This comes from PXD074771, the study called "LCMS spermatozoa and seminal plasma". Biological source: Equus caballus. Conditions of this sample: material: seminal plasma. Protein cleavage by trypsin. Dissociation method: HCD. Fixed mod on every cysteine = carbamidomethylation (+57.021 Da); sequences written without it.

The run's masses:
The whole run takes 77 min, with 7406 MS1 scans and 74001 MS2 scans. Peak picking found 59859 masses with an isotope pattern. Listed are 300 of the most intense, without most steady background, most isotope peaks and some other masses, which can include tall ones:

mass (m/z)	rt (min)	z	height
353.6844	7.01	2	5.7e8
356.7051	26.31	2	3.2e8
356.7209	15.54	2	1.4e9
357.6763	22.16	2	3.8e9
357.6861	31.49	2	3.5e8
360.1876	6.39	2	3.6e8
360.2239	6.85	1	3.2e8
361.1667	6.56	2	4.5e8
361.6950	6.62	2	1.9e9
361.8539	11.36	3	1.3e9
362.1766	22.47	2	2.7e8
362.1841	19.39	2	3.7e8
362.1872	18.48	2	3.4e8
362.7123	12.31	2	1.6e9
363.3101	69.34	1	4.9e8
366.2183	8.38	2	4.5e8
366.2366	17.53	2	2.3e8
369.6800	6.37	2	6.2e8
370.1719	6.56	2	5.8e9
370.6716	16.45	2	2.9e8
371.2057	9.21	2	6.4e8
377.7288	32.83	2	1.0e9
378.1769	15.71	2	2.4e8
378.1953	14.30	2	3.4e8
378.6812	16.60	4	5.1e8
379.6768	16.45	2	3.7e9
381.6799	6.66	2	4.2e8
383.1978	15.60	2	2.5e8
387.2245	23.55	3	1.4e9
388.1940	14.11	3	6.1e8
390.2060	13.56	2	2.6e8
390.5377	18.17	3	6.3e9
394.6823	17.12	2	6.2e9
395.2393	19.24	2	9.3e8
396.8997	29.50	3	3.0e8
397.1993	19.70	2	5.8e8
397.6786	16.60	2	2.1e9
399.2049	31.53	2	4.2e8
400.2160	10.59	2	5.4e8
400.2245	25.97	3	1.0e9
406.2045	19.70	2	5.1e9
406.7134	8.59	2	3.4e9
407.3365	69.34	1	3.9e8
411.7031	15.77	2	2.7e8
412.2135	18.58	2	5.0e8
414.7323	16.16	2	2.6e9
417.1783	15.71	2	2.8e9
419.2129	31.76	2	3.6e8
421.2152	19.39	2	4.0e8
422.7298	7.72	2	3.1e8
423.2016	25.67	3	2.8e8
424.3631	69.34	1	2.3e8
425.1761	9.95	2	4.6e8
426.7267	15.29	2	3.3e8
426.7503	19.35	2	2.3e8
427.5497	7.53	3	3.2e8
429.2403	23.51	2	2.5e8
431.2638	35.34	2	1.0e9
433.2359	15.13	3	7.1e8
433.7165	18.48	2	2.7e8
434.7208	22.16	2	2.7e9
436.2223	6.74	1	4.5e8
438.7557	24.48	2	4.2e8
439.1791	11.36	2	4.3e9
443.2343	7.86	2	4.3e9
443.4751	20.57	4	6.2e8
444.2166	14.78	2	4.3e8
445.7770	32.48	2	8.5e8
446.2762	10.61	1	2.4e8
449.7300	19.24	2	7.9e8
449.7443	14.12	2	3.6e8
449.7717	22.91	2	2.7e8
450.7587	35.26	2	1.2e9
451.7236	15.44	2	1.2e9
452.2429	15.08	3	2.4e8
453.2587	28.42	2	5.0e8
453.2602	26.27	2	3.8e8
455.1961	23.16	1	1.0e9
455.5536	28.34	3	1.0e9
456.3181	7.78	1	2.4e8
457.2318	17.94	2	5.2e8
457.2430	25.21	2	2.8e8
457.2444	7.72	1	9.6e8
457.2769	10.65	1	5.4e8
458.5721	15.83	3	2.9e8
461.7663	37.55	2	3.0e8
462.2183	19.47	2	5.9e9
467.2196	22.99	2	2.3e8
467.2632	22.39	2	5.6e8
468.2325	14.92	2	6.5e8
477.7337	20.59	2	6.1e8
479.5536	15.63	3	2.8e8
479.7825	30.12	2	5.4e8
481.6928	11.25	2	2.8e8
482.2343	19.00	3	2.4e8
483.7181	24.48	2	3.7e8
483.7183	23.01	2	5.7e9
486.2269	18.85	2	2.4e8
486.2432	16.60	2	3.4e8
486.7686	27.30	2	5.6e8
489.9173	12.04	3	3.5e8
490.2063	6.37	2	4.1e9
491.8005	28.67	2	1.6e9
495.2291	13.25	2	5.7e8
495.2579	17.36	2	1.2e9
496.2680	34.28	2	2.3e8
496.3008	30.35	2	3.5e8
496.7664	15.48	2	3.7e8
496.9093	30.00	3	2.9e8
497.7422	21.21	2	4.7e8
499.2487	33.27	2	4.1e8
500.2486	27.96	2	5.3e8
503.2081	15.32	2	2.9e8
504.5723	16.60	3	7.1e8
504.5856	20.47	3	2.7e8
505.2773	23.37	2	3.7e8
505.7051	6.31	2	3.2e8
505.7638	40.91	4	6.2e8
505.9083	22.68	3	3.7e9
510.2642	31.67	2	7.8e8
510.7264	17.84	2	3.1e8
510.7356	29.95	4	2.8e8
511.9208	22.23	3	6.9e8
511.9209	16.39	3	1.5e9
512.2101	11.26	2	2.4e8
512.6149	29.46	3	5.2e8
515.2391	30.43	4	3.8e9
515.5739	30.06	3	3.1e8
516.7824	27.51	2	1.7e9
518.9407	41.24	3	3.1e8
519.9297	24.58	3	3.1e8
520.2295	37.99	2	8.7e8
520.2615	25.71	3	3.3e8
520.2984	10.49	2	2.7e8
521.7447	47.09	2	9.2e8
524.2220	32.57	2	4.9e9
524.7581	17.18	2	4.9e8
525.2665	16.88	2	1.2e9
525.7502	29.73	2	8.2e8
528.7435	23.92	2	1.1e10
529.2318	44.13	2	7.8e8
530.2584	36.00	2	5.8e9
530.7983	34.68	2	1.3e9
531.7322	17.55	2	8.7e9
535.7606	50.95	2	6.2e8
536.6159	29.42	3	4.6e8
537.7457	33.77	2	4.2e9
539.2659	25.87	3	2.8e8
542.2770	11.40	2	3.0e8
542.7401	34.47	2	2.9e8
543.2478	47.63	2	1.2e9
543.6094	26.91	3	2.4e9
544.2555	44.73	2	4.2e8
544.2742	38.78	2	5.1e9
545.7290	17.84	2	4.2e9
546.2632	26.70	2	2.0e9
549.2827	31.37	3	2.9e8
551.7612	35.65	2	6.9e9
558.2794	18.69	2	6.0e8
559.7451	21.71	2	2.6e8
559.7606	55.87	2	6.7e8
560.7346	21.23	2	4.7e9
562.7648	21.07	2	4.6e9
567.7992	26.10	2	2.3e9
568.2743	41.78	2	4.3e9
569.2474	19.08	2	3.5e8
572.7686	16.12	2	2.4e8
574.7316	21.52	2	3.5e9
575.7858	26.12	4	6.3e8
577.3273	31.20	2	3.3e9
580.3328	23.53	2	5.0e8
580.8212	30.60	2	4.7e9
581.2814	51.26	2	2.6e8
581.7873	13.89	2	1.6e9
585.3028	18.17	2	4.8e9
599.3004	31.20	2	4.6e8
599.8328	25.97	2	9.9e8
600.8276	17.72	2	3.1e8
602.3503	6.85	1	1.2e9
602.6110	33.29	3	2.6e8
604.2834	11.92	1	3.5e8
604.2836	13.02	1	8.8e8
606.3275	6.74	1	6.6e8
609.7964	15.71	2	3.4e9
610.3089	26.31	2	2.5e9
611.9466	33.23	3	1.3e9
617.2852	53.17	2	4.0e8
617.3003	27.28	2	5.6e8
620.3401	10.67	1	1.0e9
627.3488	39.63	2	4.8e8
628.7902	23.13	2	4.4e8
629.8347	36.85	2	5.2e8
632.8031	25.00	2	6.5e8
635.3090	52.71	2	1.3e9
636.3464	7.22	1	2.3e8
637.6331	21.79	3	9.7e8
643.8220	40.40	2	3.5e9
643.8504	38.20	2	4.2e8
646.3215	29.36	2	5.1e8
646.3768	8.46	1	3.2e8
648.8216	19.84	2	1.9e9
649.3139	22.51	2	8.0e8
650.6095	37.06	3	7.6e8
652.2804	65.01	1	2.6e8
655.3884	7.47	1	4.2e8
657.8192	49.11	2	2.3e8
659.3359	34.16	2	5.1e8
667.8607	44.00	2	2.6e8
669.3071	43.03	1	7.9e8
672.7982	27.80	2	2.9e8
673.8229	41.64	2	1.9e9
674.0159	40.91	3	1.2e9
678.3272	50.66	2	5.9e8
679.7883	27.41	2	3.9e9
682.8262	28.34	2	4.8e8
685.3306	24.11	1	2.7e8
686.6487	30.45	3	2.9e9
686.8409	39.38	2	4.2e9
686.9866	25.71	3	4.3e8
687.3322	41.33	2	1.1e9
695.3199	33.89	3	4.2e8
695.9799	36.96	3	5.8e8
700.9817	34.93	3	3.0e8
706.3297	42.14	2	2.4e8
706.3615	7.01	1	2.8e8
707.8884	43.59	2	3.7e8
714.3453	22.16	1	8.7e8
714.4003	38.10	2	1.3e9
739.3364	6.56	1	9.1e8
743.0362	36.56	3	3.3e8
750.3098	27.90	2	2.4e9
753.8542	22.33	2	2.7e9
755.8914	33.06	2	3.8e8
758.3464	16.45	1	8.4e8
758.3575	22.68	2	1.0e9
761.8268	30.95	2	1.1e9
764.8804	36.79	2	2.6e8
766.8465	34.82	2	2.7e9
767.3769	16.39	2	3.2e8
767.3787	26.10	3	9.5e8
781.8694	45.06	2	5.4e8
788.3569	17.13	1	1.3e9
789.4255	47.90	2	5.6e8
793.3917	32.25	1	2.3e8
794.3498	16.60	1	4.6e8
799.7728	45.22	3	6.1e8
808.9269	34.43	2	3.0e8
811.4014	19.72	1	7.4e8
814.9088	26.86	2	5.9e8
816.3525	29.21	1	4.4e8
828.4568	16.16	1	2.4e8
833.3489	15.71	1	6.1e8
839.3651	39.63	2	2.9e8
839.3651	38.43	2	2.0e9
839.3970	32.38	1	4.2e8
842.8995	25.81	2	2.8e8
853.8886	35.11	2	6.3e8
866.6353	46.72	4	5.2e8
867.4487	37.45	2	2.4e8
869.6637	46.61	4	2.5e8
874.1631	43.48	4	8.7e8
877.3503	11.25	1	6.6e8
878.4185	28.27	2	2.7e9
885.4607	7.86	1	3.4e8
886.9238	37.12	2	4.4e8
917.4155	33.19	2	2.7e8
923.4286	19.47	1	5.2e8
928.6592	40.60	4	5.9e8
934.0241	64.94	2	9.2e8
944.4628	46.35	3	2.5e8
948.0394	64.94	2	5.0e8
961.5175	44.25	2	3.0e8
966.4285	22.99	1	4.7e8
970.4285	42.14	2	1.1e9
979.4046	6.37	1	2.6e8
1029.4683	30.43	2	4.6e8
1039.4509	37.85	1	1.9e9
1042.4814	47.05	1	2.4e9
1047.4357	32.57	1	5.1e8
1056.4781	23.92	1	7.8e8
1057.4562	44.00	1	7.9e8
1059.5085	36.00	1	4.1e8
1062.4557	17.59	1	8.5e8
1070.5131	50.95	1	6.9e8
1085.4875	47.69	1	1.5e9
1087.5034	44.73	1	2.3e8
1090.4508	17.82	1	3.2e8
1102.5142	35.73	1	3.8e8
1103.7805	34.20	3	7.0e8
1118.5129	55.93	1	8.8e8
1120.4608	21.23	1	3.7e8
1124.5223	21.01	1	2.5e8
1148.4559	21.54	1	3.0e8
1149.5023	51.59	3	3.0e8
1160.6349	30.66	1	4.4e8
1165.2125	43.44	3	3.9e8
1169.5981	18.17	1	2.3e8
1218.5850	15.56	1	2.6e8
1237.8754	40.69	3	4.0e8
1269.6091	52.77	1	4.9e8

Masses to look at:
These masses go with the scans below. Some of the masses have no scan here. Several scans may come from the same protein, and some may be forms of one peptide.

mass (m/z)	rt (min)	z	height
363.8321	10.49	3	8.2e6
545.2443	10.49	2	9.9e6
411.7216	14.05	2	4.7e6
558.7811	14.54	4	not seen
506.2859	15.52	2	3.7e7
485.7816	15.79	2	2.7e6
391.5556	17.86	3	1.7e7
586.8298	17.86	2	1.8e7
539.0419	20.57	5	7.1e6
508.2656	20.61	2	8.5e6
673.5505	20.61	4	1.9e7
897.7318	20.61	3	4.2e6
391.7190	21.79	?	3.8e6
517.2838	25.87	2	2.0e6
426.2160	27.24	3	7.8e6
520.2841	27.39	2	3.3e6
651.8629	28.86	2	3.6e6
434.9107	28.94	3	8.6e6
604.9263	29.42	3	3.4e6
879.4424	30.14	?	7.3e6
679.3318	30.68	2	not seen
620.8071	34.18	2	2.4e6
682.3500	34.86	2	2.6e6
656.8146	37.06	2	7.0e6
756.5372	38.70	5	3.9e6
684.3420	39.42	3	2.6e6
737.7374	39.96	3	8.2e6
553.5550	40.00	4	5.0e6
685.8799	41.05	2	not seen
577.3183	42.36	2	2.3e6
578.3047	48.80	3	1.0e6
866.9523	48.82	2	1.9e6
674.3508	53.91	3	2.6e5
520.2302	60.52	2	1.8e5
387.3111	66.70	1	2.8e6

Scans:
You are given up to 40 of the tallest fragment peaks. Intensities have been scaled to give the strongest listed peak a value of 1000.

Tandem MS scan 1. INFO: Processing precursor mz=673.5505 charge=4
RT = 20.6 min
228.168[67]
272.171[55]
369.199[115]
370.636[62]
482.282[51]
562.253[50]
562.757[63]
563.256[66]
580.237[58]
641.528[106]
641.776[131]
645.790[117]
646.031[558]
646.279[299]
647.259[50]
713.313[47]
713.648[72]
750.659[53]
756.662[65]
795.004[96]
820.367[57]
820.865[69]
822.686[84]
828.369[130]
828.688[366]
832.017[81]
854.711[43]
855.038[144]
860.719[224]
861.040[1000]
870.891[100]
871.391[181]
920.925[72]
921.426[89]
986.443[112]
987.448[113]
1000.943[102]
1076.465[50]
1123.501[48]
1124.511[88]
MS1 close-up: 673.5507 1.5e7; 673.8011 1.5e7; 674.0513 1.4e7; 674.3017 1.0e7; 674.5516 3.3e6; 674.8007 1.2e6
Peak annotations: 369.199 is y3 | 482.282 is y4 | 562.253 is y9++ | 562.757 is y9++ isotope | 563.256 is y9++ 2nd isotope | 986.443 is y8 | 987.448 is y8 isotope | 1123.501 is y9
Call: IPTDEHCVTNCQLHSECQIGHR
Confidence: low, 60%

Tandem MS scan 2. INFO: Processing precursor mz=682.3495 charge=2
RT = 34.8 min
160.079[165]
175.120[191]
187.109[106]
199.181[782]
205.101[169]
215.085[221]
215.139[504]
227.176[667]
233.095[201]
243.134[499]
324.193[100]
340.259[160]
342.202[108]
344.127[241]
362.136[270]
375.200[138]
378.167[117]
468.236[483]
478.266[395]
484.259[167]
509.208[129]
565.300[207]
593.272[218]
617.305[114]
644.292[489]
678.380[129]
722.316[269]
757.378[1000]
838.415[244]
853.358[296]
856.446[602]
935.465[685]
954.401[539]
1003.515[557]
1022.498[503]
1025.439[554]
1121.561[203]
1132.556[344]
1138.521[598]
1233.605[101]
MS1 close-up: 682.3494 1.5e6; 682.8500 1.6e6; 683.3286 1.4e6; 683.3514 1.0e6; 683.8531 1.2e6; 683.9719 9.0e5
Peak annotations: 215.139 is a2 | 243.134 is b2 | 324.193 is b3-H2O | 342.202 is b3 | 468.236 is y8++ | 478.266 is y4 | 565.300 is y5 | 678.380 is y6 | 838.415 is y7 | 935.465 is y8 | 1022.498 is y9 | 1121.561 is y10
Call: ELVSPCLSPSFK
Confidence: very high, 99%
Likely interfering peptide: MTEFVLCATHR (2+, m/z 682.83): 175.120 is y1 | 233.095 is b2 | 362.136 is b3 | 484.259 is y4 | 509.208 is b4 | 644.292 is y5 | 757.378 is y6 | 856.446 is y7 | 1003.515 is y8 | 1132.556 is y9 | 1233.605 is y10

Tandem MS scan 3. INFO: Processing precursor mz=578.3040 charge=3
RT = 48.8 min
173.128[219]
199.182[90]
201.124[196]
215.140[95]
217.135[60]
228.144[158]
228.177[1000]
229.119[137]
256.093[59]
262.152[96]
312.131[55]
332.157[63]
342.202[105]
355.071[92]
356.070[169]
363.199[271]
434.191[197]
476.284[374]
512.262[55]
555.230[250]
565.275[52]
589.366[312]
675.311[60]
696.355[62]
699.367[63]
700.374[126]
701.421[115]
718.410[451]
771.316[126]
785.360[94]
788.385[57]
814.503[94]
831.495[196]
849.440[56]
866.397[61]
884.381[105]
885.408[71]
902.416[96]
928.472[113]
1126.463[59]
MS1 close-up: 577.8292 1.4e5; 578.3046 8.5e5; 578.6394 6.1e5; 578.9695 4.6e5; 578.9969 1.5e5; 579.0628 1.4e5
Peak annotations: 262.152 is y2 | 363.199 is y3 | 476.284 is y4 | 589.366 is y5 | 718.410 is y6 | 771.316 is b8-H2O | 831.495 is y7 | 902.416 is b9
Call: GLGTDEDTLIEILTSR
Confidence: high, 90%

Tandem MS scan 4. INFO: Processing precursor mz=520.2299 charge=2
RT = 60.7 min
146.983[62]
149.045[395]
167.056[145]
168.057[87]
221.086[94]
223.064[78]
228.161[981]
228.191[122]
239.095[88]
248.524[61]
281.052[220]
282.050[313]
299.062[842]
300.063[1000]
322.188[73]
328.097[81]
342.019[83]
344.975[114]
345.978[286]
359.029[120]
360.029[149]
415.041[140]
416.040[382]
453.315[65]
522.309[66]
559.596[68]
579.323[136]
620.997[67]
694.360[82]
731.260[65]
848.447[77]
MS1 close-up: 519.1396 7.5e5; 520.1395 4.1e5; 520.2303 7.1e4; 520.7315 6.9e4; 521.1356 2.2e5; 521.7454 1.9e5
Peak annotations: no ion series assigned
Call: no peptide assigned

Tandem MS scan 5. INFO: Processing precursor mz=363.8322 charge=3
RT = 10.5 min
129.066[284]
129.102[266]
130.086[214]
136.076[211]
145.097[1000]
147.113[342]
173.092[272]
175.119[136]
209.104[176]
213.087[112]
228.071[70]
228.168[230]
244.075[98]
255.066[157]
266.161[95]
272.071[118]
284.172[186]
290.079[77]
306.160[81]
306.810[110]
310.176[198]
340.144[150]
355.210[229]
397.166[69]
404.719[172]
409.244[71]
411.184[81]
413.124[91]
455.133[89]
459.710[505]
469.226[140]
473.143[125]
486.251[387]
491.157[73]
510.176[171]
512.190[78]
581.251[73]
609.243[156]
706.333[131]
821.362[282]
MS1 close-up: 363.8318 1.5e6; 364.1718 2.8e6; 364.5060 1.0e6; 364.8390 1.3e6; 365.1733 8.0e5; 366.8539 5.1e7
Peak annotations: 129.102 is y1-H2O | 130.086 is y1-NH3 | 147.113 is y1 | 266.161 is y2-H2O | 272.071 is b2-H2O | 284.172 is y2 | 290.079 is b2 | 340.144 is MAH internal | 355.210 is y3 | 469.226 is y4-NH3 | 473.143 is b4-H2O | 486.251 is y4 | 491.157 is b4
Call: ECNSLMAHK
Confidence: very high, 99%

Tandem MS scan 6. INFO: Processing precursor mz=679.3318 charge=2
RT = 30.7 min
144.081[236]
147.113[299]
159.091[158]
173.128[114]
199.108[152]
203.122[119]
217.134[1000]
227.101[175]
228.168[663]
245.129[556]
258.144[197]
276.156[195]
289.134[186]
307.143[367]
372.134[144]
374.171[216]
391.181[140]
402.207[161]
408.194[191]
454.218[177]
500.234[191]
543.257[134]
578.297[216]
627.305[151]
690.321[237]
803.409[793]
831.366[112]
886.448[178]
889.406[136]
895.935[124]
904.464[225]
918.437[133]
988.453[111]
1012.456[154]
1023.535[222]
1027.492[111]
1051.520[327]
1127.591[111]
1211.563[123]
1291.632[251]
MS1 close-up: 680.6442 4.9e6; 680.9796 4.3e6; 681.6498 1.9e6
Peak annotations: 147.113 is y1 | 289.134 is y2-H2O | 307.143 is y2 | 402.207 is b7++ | 454.218 is y3 | 627.305 is y10-NH3++ | 690.321 is b6 | 803.409 is b7 | 886.448 is b8-H2O | 904.464 is b8 | 1027.492 is y8 | 1051.520 is b9 | 1211.563 is b10
Call: SSRPFDLTFCK
Confidence: very high, 99%

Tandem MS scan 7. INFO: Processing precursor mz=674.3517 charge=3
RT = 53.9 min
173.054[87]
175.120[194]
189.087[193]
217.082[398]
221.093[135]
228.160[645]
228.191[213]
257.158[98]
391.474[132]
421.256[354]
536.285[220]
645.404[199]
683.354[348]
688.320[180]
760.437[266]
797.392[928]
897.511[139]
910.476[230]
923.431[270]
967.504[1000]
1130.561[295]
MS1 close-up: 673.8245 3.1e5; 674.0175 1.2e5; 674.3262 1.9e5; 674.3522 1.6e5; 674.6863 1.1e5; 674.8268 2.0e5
Peak annotations: no ion series assigned
Call: unidentified

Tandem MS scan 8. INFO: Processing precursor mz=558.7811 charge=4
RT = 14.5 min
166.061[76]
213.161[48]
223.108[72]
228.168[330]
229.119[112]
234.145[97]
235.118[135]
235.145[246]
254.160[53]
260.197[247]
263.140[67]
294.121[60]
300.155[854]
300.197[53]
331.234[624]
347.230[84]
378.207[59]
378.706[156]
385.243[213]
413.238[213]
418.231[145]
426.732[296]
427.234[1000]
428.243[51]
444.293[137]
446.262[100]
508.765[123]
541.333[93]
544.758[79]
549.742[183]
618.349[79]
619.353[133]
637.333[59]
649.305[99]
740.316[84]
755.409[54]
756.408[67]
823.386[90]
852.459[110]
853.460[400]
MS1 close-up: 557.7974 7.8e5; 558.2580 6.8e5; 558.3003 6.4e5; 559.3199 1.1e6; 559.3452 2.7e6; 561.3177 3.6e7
Peak annotations: no ion series assigned
Call: no confident match

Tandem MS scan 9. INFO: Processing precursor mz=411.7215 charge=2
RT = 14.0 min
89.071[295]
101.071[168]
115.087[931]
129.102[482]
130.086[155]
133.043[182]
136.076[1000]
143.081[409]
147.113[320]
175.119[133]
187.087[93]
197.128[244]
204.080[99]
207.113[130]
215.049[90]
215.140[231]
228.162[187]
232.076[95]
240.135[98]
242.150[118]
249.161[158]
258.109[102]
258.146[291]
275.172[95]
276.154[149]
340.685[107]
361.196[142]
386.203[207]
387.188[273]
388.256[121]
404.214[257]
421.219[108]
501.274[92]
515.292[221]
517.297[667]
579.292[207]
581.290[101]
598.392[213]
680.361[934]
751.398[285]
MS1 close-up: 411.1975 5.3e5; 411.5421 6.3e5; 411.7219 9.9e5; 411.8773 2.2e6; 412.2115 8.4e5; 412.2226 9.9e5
Peak annotations: 101.071 is immonium Q | 115.087 is a2 | 129.102 is y1-H2O | 130.086 is y1-NH3 | 136.076 is immonium Y | 143.081 is b2 | 147.113 is y1 | 242.150 is LQ internal | 258.109 is QE internal | 258.146 is y2-H2O | 276.154 is y2 | 340.685 is y5++ | 386.203 is y3-H2O | 387.188 is y3-NH3 | 404.214 is y3 | 517.297 is y4 | 680.361 is y5 | 751.398 is y6
Call: AAYLQEK
Confidence: very high, 99%

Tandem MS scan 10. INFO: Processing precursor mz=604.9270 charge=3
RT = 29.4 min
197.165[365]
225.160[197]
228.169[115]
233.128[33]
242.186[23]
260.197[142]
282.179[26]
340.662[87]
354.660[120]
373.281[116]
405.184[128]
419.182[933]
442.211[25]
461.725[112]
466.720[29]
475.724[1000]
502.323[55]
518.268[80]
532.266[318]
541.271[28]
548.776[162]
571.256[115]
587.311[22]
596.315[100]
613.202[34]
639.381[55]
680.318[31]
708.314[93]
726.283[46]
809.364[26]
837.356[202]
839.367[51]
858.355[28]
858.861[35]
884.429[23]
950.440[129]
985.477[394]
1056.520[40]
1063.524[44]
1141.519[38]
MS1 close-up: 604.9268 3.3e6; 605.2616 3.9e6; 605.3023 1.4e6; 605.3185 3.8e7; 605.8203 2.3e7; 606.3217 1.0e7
Peak annotations: no ion series assigned
Call: no peptide assigned

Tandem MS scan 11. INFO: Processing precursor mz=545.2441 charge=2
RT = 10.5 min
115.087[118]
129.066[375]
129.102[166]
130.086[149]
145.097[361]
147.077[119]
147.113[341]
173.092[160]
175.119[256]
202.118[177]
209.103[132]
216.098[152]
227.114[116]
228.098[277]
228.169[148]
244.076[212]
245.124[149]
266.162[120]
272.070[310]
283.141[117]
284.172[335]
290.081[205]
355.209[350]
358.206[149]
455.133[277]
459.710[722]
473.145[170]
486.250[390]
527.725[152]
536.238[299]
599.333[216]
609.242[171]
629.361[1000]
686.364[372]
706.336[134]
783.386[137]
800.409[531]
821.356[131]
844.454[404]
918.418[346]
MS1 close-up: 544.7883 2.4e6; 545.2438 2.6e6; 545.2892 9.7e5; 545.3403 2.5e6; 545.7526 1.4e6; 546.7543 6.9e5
The same neutral mass as scan 5, in a different charge state and at about the same time. The peaks in common include scan 5's b2, y1, y2, y3 and y4.
Peak annotations: 129.102 is y1-H2O | 130.086 is y1-NH3 | 147.113 is y1 | 266.162 is y2-H2O | 272.070 is b2-H2O | 284.172 is y2 | 290.081 is b2 | 355.209 is y3 | 473.145 is b4-H2O | 486.250 is y4 | 536.238 is parent-H2O++ | 599.333 is y5 | 686.364 is y6 | 783.386 is y7-NH3 | 800.409 is y7
Call: ECNSLMAHK
Confidence: very high, 99%

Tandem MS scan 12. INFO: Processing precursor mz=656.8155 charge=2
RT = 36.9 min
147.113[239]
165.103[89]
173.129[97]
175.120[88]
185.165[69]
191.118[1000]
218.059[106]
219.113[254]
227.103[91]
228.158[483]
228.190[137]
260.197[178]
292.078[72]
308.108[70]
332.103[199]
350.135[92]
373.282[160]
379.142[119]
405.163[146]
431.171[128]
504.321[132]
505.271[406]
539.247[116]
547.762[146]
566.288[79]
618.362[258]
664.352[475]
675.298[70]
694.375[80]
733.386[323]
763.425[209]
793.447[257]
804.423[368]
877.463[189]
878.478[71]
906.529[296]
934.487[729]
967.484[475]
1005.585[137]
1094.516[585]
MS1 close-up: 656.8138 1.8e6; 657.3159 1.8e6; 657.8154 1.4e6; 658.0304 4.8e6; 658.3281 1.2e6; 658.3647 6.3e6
Peak annotations: 147.113 is y1 | 191.118 is a2 | 218.059 is CG internal | 219.113 is b2 | 260.197 is y2 | 292.078 is CM internal | 308.108 is FC internal | 332.103 is CGN internal | 373.282 is y3 | 379.142 is b3 | 405.163 is CML internal | 431.171 is CGNV internal | 504.321 is y4 | 539.247 is y9-NH3++ | 547.762 is y9++ | 664.352 is y5 | 763.425 is y6 | 877.463 is y7 | 934.487 is y8 | 1094.516 is y9
Call: AFCGNVCMLLK
Confidence: very high, 99%

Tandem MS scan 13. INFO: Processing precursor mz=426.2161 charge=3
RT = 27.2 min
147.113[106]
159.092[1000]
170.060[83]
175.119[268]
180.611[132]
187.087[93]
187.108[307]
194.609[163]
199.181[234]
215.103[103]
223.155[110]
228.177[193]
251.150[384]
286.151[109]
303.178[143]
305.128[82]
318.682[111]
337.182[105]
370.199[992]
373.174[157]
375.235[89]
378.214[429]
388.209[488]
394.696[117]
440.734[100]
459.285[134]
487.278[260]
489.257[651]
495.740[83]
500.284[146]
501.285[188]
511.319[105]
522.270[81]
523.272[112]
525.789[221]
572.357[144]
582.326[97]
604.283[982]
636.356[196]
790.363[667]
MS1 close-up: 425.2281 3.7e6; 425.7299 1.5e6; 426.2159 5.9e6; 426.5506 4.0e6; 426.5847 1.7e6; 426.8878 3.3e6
Peak annotations: 159.092 is immonium W | 175.119 is y1 | 194.609 is b3++ | 223.155 is a2 | 251.150 is b2 | 286.151 is y2-NH3 | 303.178 is y2 | 337.182 is b5++ | 370.199 is b3-H2O | 388.209 is b3 | 394.696 is b6++ | 459.285 is a4 | 487.278 is b4 | 489.257 is y3 | 604.283 is y4 | 790.363 is y5
Call: HLHVWDWQR
Confidence: very high, 99%

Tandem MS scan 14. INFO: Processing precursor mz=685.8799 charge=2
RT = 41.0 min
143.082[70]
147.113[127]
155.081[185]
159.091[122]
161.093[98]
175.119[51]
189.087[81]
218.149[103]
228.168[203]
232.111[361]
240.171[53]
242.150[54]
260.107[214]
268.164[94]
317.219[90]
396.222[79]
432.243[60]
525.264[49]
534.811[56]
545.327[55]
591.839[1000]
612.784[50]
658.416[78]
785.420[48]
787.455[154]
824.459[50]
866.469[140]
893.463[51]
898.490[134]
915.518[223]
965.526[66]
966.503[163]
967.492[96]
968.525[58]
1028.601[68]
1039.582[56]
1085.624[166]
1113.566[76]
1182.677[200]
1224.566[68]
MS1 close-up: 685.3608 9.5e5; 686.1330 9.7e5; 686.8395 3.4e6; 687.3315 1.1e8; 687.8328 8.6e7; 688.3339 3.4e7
Peak annotations: 147.113 is y1 | 155.081 is PG internal | 161.093 is a2 | 189.087 is b2 | 218.149 is y2 | 242.150 is IQ internal | 268.164 is PGI internal | 317.219 is y3 | 396.222 is PGIQ internal | 432.243 is y4 | 525.264 is PGIQE internal | 545.327 is y5 | 591.839 is y11++ | 658.416 is y6 | 787.455 is y7 | 898.490 is y8-NH3 | 915.518 is y8 | 1028.601 is y9 | 1085.624 is y10 | 1182.677 is y11
Call: STPGIQELLDVAK
Confidence: very high, 99%

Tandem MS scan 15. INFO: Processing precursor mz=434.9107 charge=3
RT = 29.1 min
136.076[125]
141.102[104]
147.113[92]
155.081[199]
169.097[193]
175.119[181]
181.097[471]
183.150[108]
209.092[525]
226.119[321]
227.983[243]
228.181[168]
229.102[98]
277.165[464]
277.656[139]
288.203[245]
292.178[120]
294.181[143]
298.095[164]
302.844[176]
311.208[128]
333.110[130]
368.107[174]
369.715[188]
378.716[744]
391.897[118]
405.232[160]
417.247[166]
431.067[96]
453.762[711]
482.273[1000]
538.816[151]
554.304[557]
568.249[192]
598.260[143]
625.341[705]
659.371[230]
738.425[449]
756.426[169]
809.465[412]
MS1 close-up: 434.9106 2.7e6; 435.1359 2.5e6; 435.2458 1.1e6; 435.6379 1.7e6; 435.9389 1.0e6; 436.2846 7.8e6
Peak annotations: 141.102 is PA-CO internal | 155.081 is GP internal | 169.097 is PA internal | 175.119 is y1 | 209.092 is b2-H2O | 226.119 is GPA internal | 277.656 is y4++ | 288.203 is y2 | 369.715 is y6++ | 391.897 is y11+++ | 405.232 is y7++ | 417.247 is y3 | 453.762 is y8++ | 482.273 is y9++ | 538.816 is y10++ | 554.304 is y4 | 625.341 is y5 | 738.425 is y6 | 809.465 is y7
Call: EPLGPALAHEIR
Confidence: very high, 99%

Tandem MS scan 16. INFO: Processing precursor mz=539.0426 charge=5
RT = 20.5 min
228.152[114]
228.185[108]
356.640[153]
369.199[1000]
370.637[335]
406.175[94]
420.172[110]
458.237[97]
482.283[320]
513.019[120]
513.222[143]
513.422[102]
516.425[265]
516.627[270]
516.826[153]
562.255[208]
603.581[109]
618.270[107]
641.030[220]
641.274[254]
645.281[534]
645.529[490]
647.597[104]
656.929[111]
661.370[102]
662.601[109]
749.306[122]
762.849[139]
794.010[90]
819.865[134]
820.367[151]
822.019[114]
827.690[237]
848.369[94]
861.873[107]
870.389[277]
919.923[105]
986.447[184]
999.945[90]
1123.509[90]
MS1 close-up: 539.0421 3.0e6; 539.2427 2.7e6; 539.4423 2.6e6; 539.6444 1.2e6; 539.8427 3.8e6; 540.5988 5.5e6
Peak annotations: 369.199 is y3 | 482.283 is y4 | 516.425 is y21^5 | 516.627 is y21^5 isotope | 516.826 is y21^5 2nd isotope | 562.255 is y9++ | 641.274 is b16+++ | 762.849 is y12++ | 794.010 is b20+++ | 819.865 is y13++ | 820.367 is y13++ isotope | 827.690 is y20+++ | 861.873 is y14-NH3++ | 870.389 is y14++ | 919.923 is y15++ | 986.447 is y8 | 999.945 is y16++ | 1123.509 is y9
Call: IPTDEHCVTNCQLHSECQIGHR
Confidence: very high, 99%

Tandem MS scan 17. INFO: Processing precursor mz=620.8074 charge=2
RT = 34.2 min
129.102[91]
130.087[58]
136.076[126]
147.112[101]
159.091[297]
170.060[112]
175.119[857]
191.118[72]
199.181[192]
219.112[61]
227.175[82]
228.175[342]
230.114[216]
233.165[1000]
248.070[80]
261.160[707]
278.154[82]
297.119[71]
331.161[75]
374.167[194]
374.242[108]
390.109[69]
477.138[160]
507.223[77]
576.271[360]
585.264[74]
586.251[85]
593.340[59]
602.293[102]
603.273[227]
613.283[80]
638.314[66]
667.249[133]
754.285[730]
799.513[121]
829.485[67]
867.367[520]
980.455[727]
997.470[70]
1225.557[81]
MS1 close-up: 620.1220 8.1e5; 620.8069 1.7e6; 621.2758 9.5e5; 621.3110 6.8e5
Peak annotations: 129.102 is y1-H2O | 130.087 is y1-NH3 | 147.112 is y1 | 199.181 is II-CO internal | 227.175 is II internal | 233.165 is a2 | 248.070 is SC internal | 261.160 is b2 | 278.154 is y2 | 374.242 is b3 | 390.109 is CND internal | 477.138 is SCND internal | 507.223 is y4 | 667.249 is y5 | 754.285 is y6 | 867.367 is y7 | 980.455 is y8
Call: FIIISCNDMK
Confidence: very high, 99%

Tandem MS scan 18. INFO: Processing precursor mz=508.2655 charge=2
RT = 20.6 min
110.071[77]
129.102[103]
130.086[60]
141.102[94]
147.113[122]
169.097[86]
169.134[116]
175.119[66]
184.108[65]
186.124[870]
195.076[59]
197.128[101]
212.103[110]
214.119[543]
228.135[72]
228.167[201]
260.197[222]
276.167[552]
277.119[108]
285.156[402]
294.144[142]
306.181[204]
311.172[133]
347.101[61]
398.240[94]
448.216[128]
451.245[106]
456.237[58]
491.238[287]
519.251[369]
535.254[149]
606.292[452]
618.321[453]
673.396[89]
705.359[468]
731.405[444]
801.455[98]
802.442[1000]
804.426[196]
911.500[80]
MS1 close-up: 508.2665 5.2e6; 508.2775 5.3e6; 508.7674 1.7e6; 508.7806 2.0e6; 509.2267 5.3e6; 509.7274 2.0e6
Peak annotations: 129.102 is y1-H2O | 130.086 is y1-NH3 | 147.113 is y1 | 184.108 is a2 | 195.076 is b2-NH3 | 212.103 is b2 | 260.197 is y2 | 294.144 is b3-NH3 | 311.172 is b3 | 347.101 is ACD internal | 451.245 is y8++ | 535.254 is y4 | 606.292 is y5 | 705.359 is y6 | 804.426 is y7
Call: NPVVACDLK
Confidence: very high, 99%
Likely interfering peptide: NVALVAGDTR (2+, m/z 508.28): 175.119 is y1 | 214.119 is b2 | 276.167 is y2 | 285.156 is b3 | 398.240 is b4 | 448.216 is y4 | 519.251 is y5 | 618.321 is y6 | 731.405 is y7 | 802.442 is y8

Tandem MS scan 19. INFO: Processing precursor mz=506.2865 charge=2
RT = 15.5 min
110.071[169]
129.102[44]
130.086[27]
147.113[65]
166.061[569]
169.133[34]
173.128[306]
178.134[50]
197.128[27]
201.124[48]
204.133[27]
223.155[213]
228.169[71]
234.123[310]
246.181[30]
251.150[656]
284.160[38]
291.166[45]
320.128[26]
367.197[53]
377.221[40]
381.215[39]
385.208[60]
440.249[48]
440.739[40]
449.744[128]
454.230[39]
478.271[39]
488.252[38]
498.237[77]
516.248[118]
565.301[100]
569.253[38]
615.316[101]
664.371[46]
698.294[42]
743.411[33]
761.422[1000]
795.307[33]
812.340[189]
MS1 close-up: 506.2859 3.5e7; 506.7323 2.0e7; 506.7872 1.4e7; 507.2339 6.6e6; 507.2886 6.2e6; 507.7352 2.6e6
Peak annotations: 110.071 is immonium H | 129.102 is y1-H2O | 130.086 is y1-NH3 | 147.113 is y1 | 169.133 is PV-CO internal | 197.128 is PV internal | 223.155 is a2 | 228.169 is y2-H2O | 246.181 is y2 | 251.150 is b2 | 284.160 is PVS internal | 320.128 is STM internal | 377.221 is y3 | 381.215 is y7++ | 385.208 is PVST internal | 440.739 is y8-H2O++ | 449.744 is y8++ | 478.271 is y4 | 516.248 is PVSTM internal | 565.301 is y5 | 615.316 is PVSTMV internal | 664.371 is y6 | 743.411 is y7-H2O | 761.422 is y7
Call: IHPVSTMVK
Confidence: very high, 99%

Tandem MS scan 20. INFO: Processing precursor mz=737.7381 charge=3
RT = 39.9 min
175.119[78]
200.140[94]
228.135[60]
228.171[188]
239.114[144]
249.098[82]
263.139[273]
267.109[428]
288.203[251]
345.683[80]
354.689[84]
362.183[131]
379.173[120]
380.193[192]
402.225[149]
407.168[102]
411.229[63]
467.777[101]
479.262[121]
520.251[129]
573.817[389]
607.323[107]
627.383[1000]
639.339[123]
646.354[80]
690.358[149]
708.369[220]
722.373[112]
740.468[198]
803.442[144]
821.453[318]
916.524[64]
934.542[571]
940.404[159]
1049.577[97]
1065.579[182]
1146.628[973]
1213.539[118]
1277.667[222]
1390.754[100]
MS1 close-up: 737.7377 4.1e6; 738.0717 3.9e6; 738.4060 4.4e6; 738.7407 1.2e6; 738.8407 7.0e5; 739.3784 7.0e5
Peak annotations: 175.119 is y1 | 200.140 is VQ-CO internal | 228.135 is VQ internal | 239.114 is a2 | 249.098 is b2-H2O | 267.109 is b2 | 288.203 is y2 | 345.683 is b6-H2O++ | 354.689 is b6++ | 362.183 is b3-H2O | 380.193 is b3 | 402.225 is b7-H2O++ | 407.168 is PDGH internal | 411.229 is b7++ | 467.777 is b8++ | 479.262 is b4 | 520.251 is PDGHI internal | 573.817 is y10++ | 607.323 is b5 | 627.383 is y5 | 690.358 is b6-H2O | 708.369 is b6 | 740.468 is y6 | 803.442 is b7-H2O | 821.453 is b7 | 934.542 is b8 | 1049.577 is y9 | 1065.579 is b9 | 1146.628 is y10 | 1277.667 is b11 | 1390.754 is y12
Call: HEIVQTLLMPDGHIPLEIR
Confidence: very high, 99%

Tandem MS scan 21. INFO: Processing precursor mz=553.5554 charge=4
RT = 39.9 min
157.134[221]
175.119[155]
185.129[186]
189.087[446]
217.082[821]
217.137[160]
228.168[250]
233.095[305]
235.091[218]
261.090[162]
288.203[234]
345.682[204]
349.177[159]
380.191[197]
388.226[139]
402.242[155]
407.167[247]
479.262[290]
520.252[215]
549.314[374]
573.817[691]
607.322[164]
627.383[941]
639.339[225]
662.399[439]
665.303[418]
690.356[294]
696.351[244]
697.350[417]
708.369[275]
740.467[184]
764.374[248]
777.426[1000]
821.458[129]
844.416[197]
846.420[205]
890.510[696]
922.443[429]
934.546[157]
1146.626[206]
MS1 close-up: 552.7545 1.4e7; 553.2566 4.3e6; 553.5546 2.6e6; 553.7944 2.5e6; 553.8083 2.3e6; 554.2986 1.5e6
Same neutral mass as scan 20, in a different charge state and at about the same time. Recurring here: scan 20's b7, b8, y1, y2, y5, y6, y10 and y10++.
Peak annotations: 175.119 is y1 | 288.203 is y2 | 345.682 is b6-H2O++ | 380.191 is b3 | 407.167 is PDGH internal | 479.262 is b4 | 520.252 is PDGHI internal | 573.817 is y10++ | 607.322 is b5 | 627.383 is y5 | 639.339 is b11++ | 690.356 is b6-H2O | 708.369 is b6 | 740.467 is y6 | 821.458 is b7 | 934.546 is b8 | 1146.626 is y10
Call: HEIVQTLLMPDGHIPLEIR
Confidence: very high, 99%

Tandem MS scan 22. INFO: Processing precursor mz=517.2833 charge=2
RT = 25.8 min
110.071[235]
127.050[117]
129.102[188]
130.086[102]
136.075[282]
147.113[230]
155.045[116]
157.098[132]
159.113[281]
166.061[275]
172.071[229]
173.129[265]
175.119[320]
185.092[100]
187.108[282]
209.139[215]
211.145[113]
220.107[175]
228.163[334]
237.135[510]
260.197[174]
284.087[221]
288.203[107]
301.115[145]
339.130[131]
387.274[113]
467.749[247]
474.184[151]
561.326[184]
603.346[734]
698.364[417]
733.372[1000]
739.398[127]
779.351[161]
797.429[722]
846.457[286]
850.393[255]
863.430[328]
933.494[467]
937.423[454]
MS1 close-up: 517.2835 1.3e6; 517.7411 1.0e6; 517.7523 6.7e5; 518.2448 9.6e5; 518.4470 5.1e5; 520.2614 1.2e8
Peak annotations: 110.071 is immonium H | 175.119 is y1 | 209.139 is a2 | 237.135 is b2 | 467.749 is y7++ | 698.364 is y5 | 797.429 is y6
Call: VHVFQFTR
Confidence: high, 85%
Likely interfering peptide: VSIGDSDVIK (2+, m/z 516.78): 147.113 is y1 | 187.108 is b2 | 260.197 is y2 | 561.326 is y5 | 733.372 is y7 | 846.457 is y8 | 933.494 is y9

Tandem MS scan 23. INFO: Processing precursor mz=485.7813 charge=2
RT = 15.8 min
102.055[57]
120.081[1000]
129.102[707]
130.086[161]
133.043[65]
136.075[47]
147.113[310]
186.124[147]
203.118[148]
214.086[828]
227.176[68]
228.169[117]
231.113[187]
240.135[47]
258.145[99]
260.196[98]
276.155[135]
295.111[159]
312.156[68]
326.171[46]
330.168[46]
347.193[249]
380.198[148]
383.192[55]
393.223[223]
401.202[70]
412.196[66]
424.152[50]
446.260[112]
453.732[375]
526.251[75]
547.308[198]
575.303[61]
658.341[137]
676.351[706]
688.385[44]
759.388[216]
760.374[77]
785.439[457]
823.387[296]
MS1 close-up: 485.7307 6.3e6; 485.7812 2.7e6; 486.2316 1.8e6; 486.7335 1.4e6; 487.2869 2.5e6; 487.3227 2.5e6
Peak annotations: 102.055 is immonium E | 129.102 is y1-H2O | 130.086 is y1-NH3 | 147.113 is y1 | 186.124 is b2 | 260.196 is y2 | 312.156 is b6-NH3++ | 393.223 is y7++ | 575.303 is y5 | 688.385 is y6 | 785.439 is y7
Call: GKPLDEALK
Confidence: very high, 99%
Likely interfering peptide: FM[Oxidation]ETVAEK (2+, m/z 485.73): 276.155 is y2 | 295.111 is b2 | 347.193 is y3 | 424.152 is b3 | 446.260 is y4 | 547.308 is y5 | 676.351 is y6 | 823.387 is y7

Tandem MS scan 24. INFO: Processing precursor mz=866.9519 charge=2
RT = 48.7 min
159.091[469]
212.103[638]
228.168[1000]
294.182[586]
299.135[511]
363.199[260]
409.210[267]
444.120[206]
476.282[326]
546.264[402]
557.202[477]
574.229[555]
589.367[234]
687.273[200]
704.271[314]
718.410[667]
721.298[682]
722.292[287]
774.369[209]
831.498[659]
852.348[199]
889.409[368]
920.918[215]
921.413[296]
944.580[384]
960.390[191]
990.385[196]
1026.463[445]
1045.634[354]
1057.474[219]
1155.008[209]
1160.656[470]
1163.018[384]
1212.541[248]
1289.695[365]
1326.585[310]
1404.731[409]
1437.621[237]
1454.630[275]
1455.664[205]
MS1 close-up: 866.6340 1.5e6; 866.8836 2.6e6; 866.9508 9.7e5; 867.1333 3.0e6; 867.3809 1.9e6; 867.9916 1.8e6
The same neutral mass as scan 3, at another charge and at about the same time. Shared peaks include scan 3's y3, y4, y5, y6 and y7.
Peak annotations: 363.199 is y3 | 476.282 is y4 | 589.367 is y5 | 718.410 is y6 | 831.498 is y7 | 944.580 is y8 | 1045.634 is y9 | 1160.656 is y10 | 1289.695 is y11 | 1404.731 is y12
Call: GLGTDEDTLIEILTSR
Confidence: very high, 99%
Likely interfering peptide: CGENLFMSSIPNSWSDAIQNWHDEVHDFK (4+, m/z 866.63): 294.182 is y2 | 409.210 is y3 | 546.264 is y4 | 574.229 is b5 | 721.298 is b6 | 889.409 is y7 | 1026.463 is y8 | 1212.541 is y9 | 1326.585 is y10 | 1437.621 is b13

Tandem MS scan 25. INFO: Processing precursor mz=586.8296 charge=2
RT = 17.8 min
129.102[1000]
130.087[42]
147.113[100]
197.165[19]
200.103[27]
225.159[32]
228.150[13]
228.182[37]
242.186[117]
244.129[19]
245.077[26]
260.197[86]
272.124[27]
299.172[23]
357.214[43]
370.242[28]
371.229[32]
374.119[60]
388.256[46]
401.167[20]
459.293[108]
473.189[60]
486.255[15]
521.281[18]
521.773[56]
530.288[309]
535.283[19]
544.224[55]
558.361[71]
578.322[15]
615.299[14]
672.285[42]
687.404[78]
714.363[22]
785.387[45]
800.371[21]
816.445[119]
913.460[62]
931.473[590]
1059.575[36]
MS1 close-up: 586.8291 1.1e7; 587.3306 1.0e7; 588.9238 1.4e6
Peak annotations: 129.102 is y1-H2O | 130.087 is y1-NH3 | 147.113 is y1 | 200.103 is AQ internal | 225.159 is b2-NH3 | 242.186 is b2 | 244.129 is KD internal | 245.077 is DE internal | 260.197 is y2 | 299.172 is VAQ internal | 357.214 is b3 | 370.242 is y3-H2O | 371.229 is y3-NH3 | 374.119 is DEE internal | 388.256 is y3 | 459.293 is y4 | 473.189 is DEEV internal | 486.255 is b4 | 521.281 is y9-H2O++ | 521.773 is y9-NH3++ | 530.288 is y9++ | 558.361 is y5 | 578.322 is parent-NH3++ | 615.299 is b5 | 687.404 is y6 | 714.363 is b6 | 816.445 is y7 | 913.460 is b8 | 931.473 is y8 | 1059.575 is y9
Call: LKDEEVAQLK
Confidence: very high, 99%

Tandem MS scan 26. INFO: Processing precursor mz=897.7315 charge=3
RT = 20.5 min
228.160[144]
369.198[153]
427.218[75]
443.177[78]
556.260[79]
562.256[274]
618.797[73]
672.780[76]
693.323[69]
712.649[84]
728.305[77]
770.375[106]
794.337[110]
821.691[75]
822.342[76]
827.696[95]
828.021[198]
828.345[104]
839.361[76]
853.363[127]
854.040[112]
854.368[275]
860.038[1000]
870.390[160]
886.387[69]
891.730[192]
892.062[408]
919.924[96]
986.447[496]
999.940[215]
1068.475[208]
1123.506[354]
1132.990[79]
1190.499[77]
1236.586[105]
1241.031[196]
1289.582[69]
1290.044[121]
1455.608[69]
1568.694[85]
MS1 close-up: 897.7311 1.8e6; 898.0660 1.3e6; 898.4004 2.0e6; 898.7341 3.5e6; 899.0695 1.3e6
Same neutral mass as scan 16, in a different charge state and at about the same time. Shared peaks include that scan's y3, y8, y9, y9++, y14++, y15++ and y16++.
Peak annotations: 369.198 is y3 | 427.218 is b4 | 443.177 is PTDE internal | 556.260 is b5 | 562.256 is y9++ | 618.797 is y10++ | 693.323 is b6 | 728.305 is b12++ | 770.375 is y6 | 853.363 is b7 | 860.038 is y21+++ | 870.390 is y14++ | 891.730 is parent-H2O+++ | 892.062 is parent-NH3+++ | 919.924 is y15++ | 986.447 is y8 | 999.940 is y16++ | 1068.475 is y17++ | 1123.506 is y9 | 1132.990 is y18++ | 1190.499 is b20++ | 1236.586 is y10 | 1241.031 is y20++ | 1455.608 is b12 | 1568.694 is b13
Call: IPTDEHCVTNCQLHSECQIGHR
Confidence: very high, 99%

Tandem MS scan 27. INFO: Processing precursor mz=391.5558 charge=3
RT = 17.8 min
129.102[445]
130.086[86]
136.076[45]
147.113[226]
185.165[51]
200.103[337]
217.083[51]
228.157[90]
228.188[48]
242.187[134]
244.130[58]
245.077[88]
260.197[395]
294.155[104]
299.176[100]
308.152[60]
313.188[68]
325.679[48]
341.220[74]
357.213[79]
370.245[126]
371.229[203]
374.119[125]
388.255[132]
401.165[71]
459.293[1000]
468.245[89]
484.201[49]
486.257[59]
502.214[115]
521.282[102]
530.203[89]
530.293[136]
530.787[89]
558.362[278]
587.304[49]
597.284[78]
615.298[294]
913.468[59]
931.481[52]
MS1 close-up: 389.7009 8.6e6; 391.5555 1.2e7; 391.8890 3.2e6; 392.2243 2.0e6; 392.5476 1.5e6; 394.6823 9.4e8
The same neutral mass as scan 25, at another charge and at about the same time. Recurring here: that scan's b8, y1, y2, y3, y4, y5, y8 and y9++.
Peak annotations: 129.102 is y1-H2O | 130.086 is y1-NH3 | 147.113 is y1 | 200.103 is AQ internal | 217.083 is DE-CO internal | 242.187 is b2 | 244.130 is KD internal | 245.077 is DE internal | 260.197 is y2 | 308.152 is b5++ | 313.188 is AQL internal | 357.213 is b3 | 370.245 is y3-H2O | 371.229 is y3-NH3 | 374.119 is DEE internal | 388.255 is y3 | 459.293 is y4 | 468.245 is b4-H2O | 486.257 is b4 | 502.214 is KDEE internal | 521.282 is y9-H2O++ | 530.293 is y9++ | 558.362 is y5 | 587.304 is a5 | 597.284 is b5-H2O | 615.298 is b5 | 913.468 is b8 | 931.481 is y8
Call: LKDEEVAQLK
Confidence: very high, 99%

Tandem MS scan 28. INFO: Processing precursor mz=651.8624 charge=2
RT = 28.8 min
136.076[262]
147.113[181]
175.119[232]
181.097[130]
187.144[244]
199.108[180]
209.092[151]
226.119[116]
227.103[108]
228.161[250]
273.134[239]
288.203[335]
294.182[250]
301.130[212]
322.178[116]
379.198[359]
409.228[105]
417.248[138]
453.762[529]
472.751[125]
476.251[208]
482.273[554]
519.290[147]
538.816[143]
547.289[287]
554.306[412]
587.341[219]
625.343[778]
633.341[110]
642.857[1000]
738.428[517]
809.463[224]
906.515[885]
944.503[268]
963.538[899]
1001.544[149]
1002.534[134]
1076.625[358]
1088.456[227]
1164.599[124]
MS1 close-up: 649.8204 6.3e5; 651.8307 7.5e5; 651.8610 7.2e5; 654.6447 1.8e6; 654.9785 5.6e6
Same neutral mass as scan 15, in a different charge state and at about the same time. Recurring here: scan 15's y3, y4, y5, y6, y7, y8++, y9++ and y10++.
Peak annotations: 175.119 is y1 | 199.108 is a2 | 209.092 is b2-H2O | 226.119 is GPA internal | 227.103 is b2 | 288.203 is y2 | 322.178 is b3-H2O | 379.198 is b4-H2O | 417.248 is y3 | 453.762 is y8++ | 476.251 is b5-H2O | 482.273 is y9++ | 538.816 is y10++ | 547.289 is b6-H2O | 554.306 is y4 | 587.341 is y11++ | 625.343 is y5 | 642.857 is parent-H2O++ | 738.428 is y6 | 809.463 is y7 | 906.515 is y8 | 963.538 is y9 | 1076.625 is y10
Call: EPLGPALAHEIR
Confidence: very high, 99%

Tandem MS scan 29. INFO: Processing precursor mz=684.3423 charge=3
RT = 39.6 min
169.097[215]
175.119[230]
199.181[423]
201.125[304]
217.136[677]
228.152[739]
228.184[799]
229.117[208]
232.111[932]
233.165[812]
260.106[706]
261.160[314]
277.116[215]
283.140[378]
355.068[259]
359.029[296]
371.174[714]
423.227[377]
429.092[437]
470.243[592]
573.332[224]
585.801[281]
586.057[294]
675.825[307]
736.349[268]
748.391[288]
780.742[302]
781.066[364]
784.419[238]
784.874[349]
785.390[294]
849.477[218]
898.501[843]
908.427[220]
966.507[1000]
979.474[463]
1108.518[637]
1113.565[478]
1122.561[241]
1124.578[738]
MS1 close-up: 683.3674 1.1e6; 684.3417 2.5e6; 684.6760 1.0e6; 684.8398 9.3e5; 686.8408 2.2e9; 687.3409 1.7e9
Peak annotations: 283.140 is b3 | 423.227 is y3 | 736.349 is y11++ | 784.419 is y6 | 784.874 is y12++
Call: PGQVTPHCNYLTFIFEK
Confidence: low, 60%

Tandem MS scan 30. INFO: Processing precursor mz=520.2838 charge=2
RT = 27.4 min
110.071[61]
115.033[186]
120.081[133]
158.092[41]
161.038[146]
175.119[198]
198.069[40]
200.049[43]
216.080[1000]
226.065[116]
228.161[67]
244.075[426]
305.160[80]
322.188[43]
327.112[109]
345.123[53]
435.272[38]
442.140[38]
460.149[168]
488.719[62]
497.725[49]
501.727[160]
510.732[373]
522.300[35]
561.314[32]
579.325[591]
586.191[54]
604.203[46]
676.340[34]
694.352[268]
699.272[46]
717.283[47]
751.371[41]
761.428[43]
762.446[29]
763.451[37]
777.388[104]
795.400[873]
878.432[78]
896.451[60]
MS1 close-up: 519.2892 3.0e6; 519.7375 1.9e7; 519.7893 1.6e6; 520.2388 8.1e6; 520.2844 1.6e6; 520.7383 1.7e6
Peak annotations: 120.081 is immonium F | 158.092 is y1-NH3 | 175.119 is y1 | 305.160 is y2-NH3 | 322.188 is y2 | 522.300 is y4
Call: CSLRTVFR as its M+1 isotope
Confidence: very low, 30%
Other possibilities: [Formyl]-IHPVSTMVK (very low, 25%)

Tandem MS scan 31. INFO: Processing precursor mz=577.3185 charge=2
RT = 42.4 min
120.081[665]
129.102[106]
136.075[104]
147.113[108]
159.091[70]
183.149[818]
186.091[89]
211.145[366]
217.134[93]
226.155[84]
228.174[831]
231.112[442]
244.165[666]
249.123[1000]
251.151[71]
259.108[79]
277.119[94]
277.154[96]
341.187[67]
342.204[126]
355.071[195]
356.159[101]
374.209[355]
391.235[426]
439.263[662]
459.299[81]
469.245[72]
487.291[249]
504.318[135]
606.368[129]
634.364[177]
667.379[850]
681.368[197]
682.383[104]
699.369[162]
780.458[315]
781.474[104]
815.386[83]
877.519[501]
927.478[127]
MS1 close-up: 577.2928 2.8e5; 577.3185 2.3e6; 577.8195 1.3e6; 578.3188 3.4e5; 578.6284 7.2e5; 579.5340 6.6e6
Peak annotations: 120.081 is immonium F | 129.102 is y1-H2O | 136.075 is immonium Y | 147.113 is y1 | 183.149 is PI-CO internal | 211.145 is PI internal | 226.155 is y2-H2O | 244.165 is y2 | 249.123 is a2 | 259.108 is b2-H2O | 277.119 is b2 | 277.154 is IY internal | 356.159 is b3-H2O | 374.209 is y3-NH3 | 391.235 is y3 | 439.263 is y7++ | 469.245 is b4-H2O | 487.291 is y4-NH3 | 504.318 is y4 | 634.364 is PIYIF internal | 667.379 is y5 | 780.458 is y6 | 877.519 is y7
Call: EFPIYIFPK
Confidence: very high, 99%

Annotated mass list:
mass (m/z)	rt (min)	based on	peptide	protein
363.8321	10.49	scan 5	ECNSLMAHK	RNASE10
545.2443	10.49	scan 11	ECNSLMAHK	RNASE10
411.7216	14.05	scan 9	AAYLQEK	ANXA1
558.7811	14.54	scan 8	unlabelled	-
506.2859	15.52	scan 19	IHPVSTMVK	LDHB
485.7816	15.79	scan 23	GKPLDEALK	ANXA1
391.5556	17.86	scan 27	LKDEEVAQLK	LDHB
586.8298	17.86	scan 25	LKDEEVAQLK	LDHB
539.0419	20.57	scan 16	IPTDEHCVTNCQLHSECQIGHR	WAP domain-containing protein (F7BS12)
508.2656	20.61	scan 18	NPVVACDLK	RNASE10
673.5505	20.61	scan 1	IPTDEHCVTNCQLHSECQIGHR (uncertain)	WAP domain-containing protein (F7BS12), if the peptide is right
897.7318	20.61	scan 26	IPTDEHCVTNCQLHSECQIGHR	WAP domain-containing protein (F7BS12)
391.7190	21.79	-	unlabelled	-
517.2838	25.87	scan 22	VHVFQFTR	ENTPD6
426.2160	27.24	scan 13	HLHVWDWQR	SELENBP1
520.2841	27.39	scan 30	CSLRTVFR as its M+1 isotope (only a guess)	-
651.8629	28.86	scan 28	EPLGPALAHEIR	SELENBP1
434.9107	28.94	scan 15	EPLGPALAHEIR	SELENBP1
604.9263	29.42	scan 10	unlabelled	-
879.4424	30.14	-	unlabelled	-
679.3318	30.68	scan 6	SSRPFDLTFCK	RNASE10
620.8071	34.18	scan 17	FIIISCNDMK	RNASE10
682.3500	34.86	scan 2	ELVSPCLSPSFK	ENTPD6
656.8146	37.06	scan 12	AFCGNVCMLLK	WAP domain-containing protein (F7BS12)
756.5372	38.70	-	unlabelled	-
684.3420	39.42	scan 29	PGQVTPHCNYLTFIFEK (uncertain)	RNASE10, if the peptide is right
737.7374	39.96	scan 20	HEIVQTLLMPDGHIPLEIR	SELENBP1
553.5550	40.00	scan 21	HEIVQTLLMPDGHIPLEIR	SELENBP1
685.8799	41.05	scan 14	STPGIQELLDVAK	ENTPD6
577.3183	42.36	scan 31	EFPIYIFPK	WAP domain-containing protein (F7BS12)
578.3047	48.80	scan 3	GLGTDEDTLIEILTSR	ANXA1
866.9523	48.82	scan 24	GLGTDEDTLIEILTSR	ANXA1
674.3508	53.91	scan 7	unlabelled	-
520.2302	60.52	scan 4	unlabelled	-
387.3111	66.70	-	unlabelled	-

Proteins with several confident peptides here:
- Scans 2, 14 and 22: 3 peptides of Ectonucleoside triphosphate diphosphohydrolase 5 (ENTPD6, F6ZHF7). These scans cover residues 134-141, 171-183 and 339-350 of its 503 residues.
- Scans 3, 9, 23 and 24: 3 peptides of Annexin A1 (ANXA1, Q8HZM6). These scans cover residues 82-97 and 129-144 of its 346 residues.
- Scans 5, 6, 11, 17 and 18: 4 peptides of Inactive ribonuclease-like protein 10 (RNASE10, Q70IB3). These scans cover residues 118-126, 154-162, 169-179 and 200-209 of its 213 residues. Scan 29 may belong here too.
- Scans 12, 16, 26 and 31: 3 peptides of WAP domain-containing protein (LOC111769911, F7BS12). These scans cover residues 92-100, 109-130 and 134-144 of its 168 residues. Scan 1 may belong here too.
- Scans 13, 15, 20, 21 and 28: 3 peptides of Methanethiol oxidase (SELENBP1, F7CI32). These scans cover residues 342-369 and 564-575 of its 632 residues.
- Scans 19, 25 and 27: 2 peptides of L-lactate dehydrogenase (LDHB, A0A3Q2LJK9). These scans cover residues 327-335 and 365-374 of its 390 residues.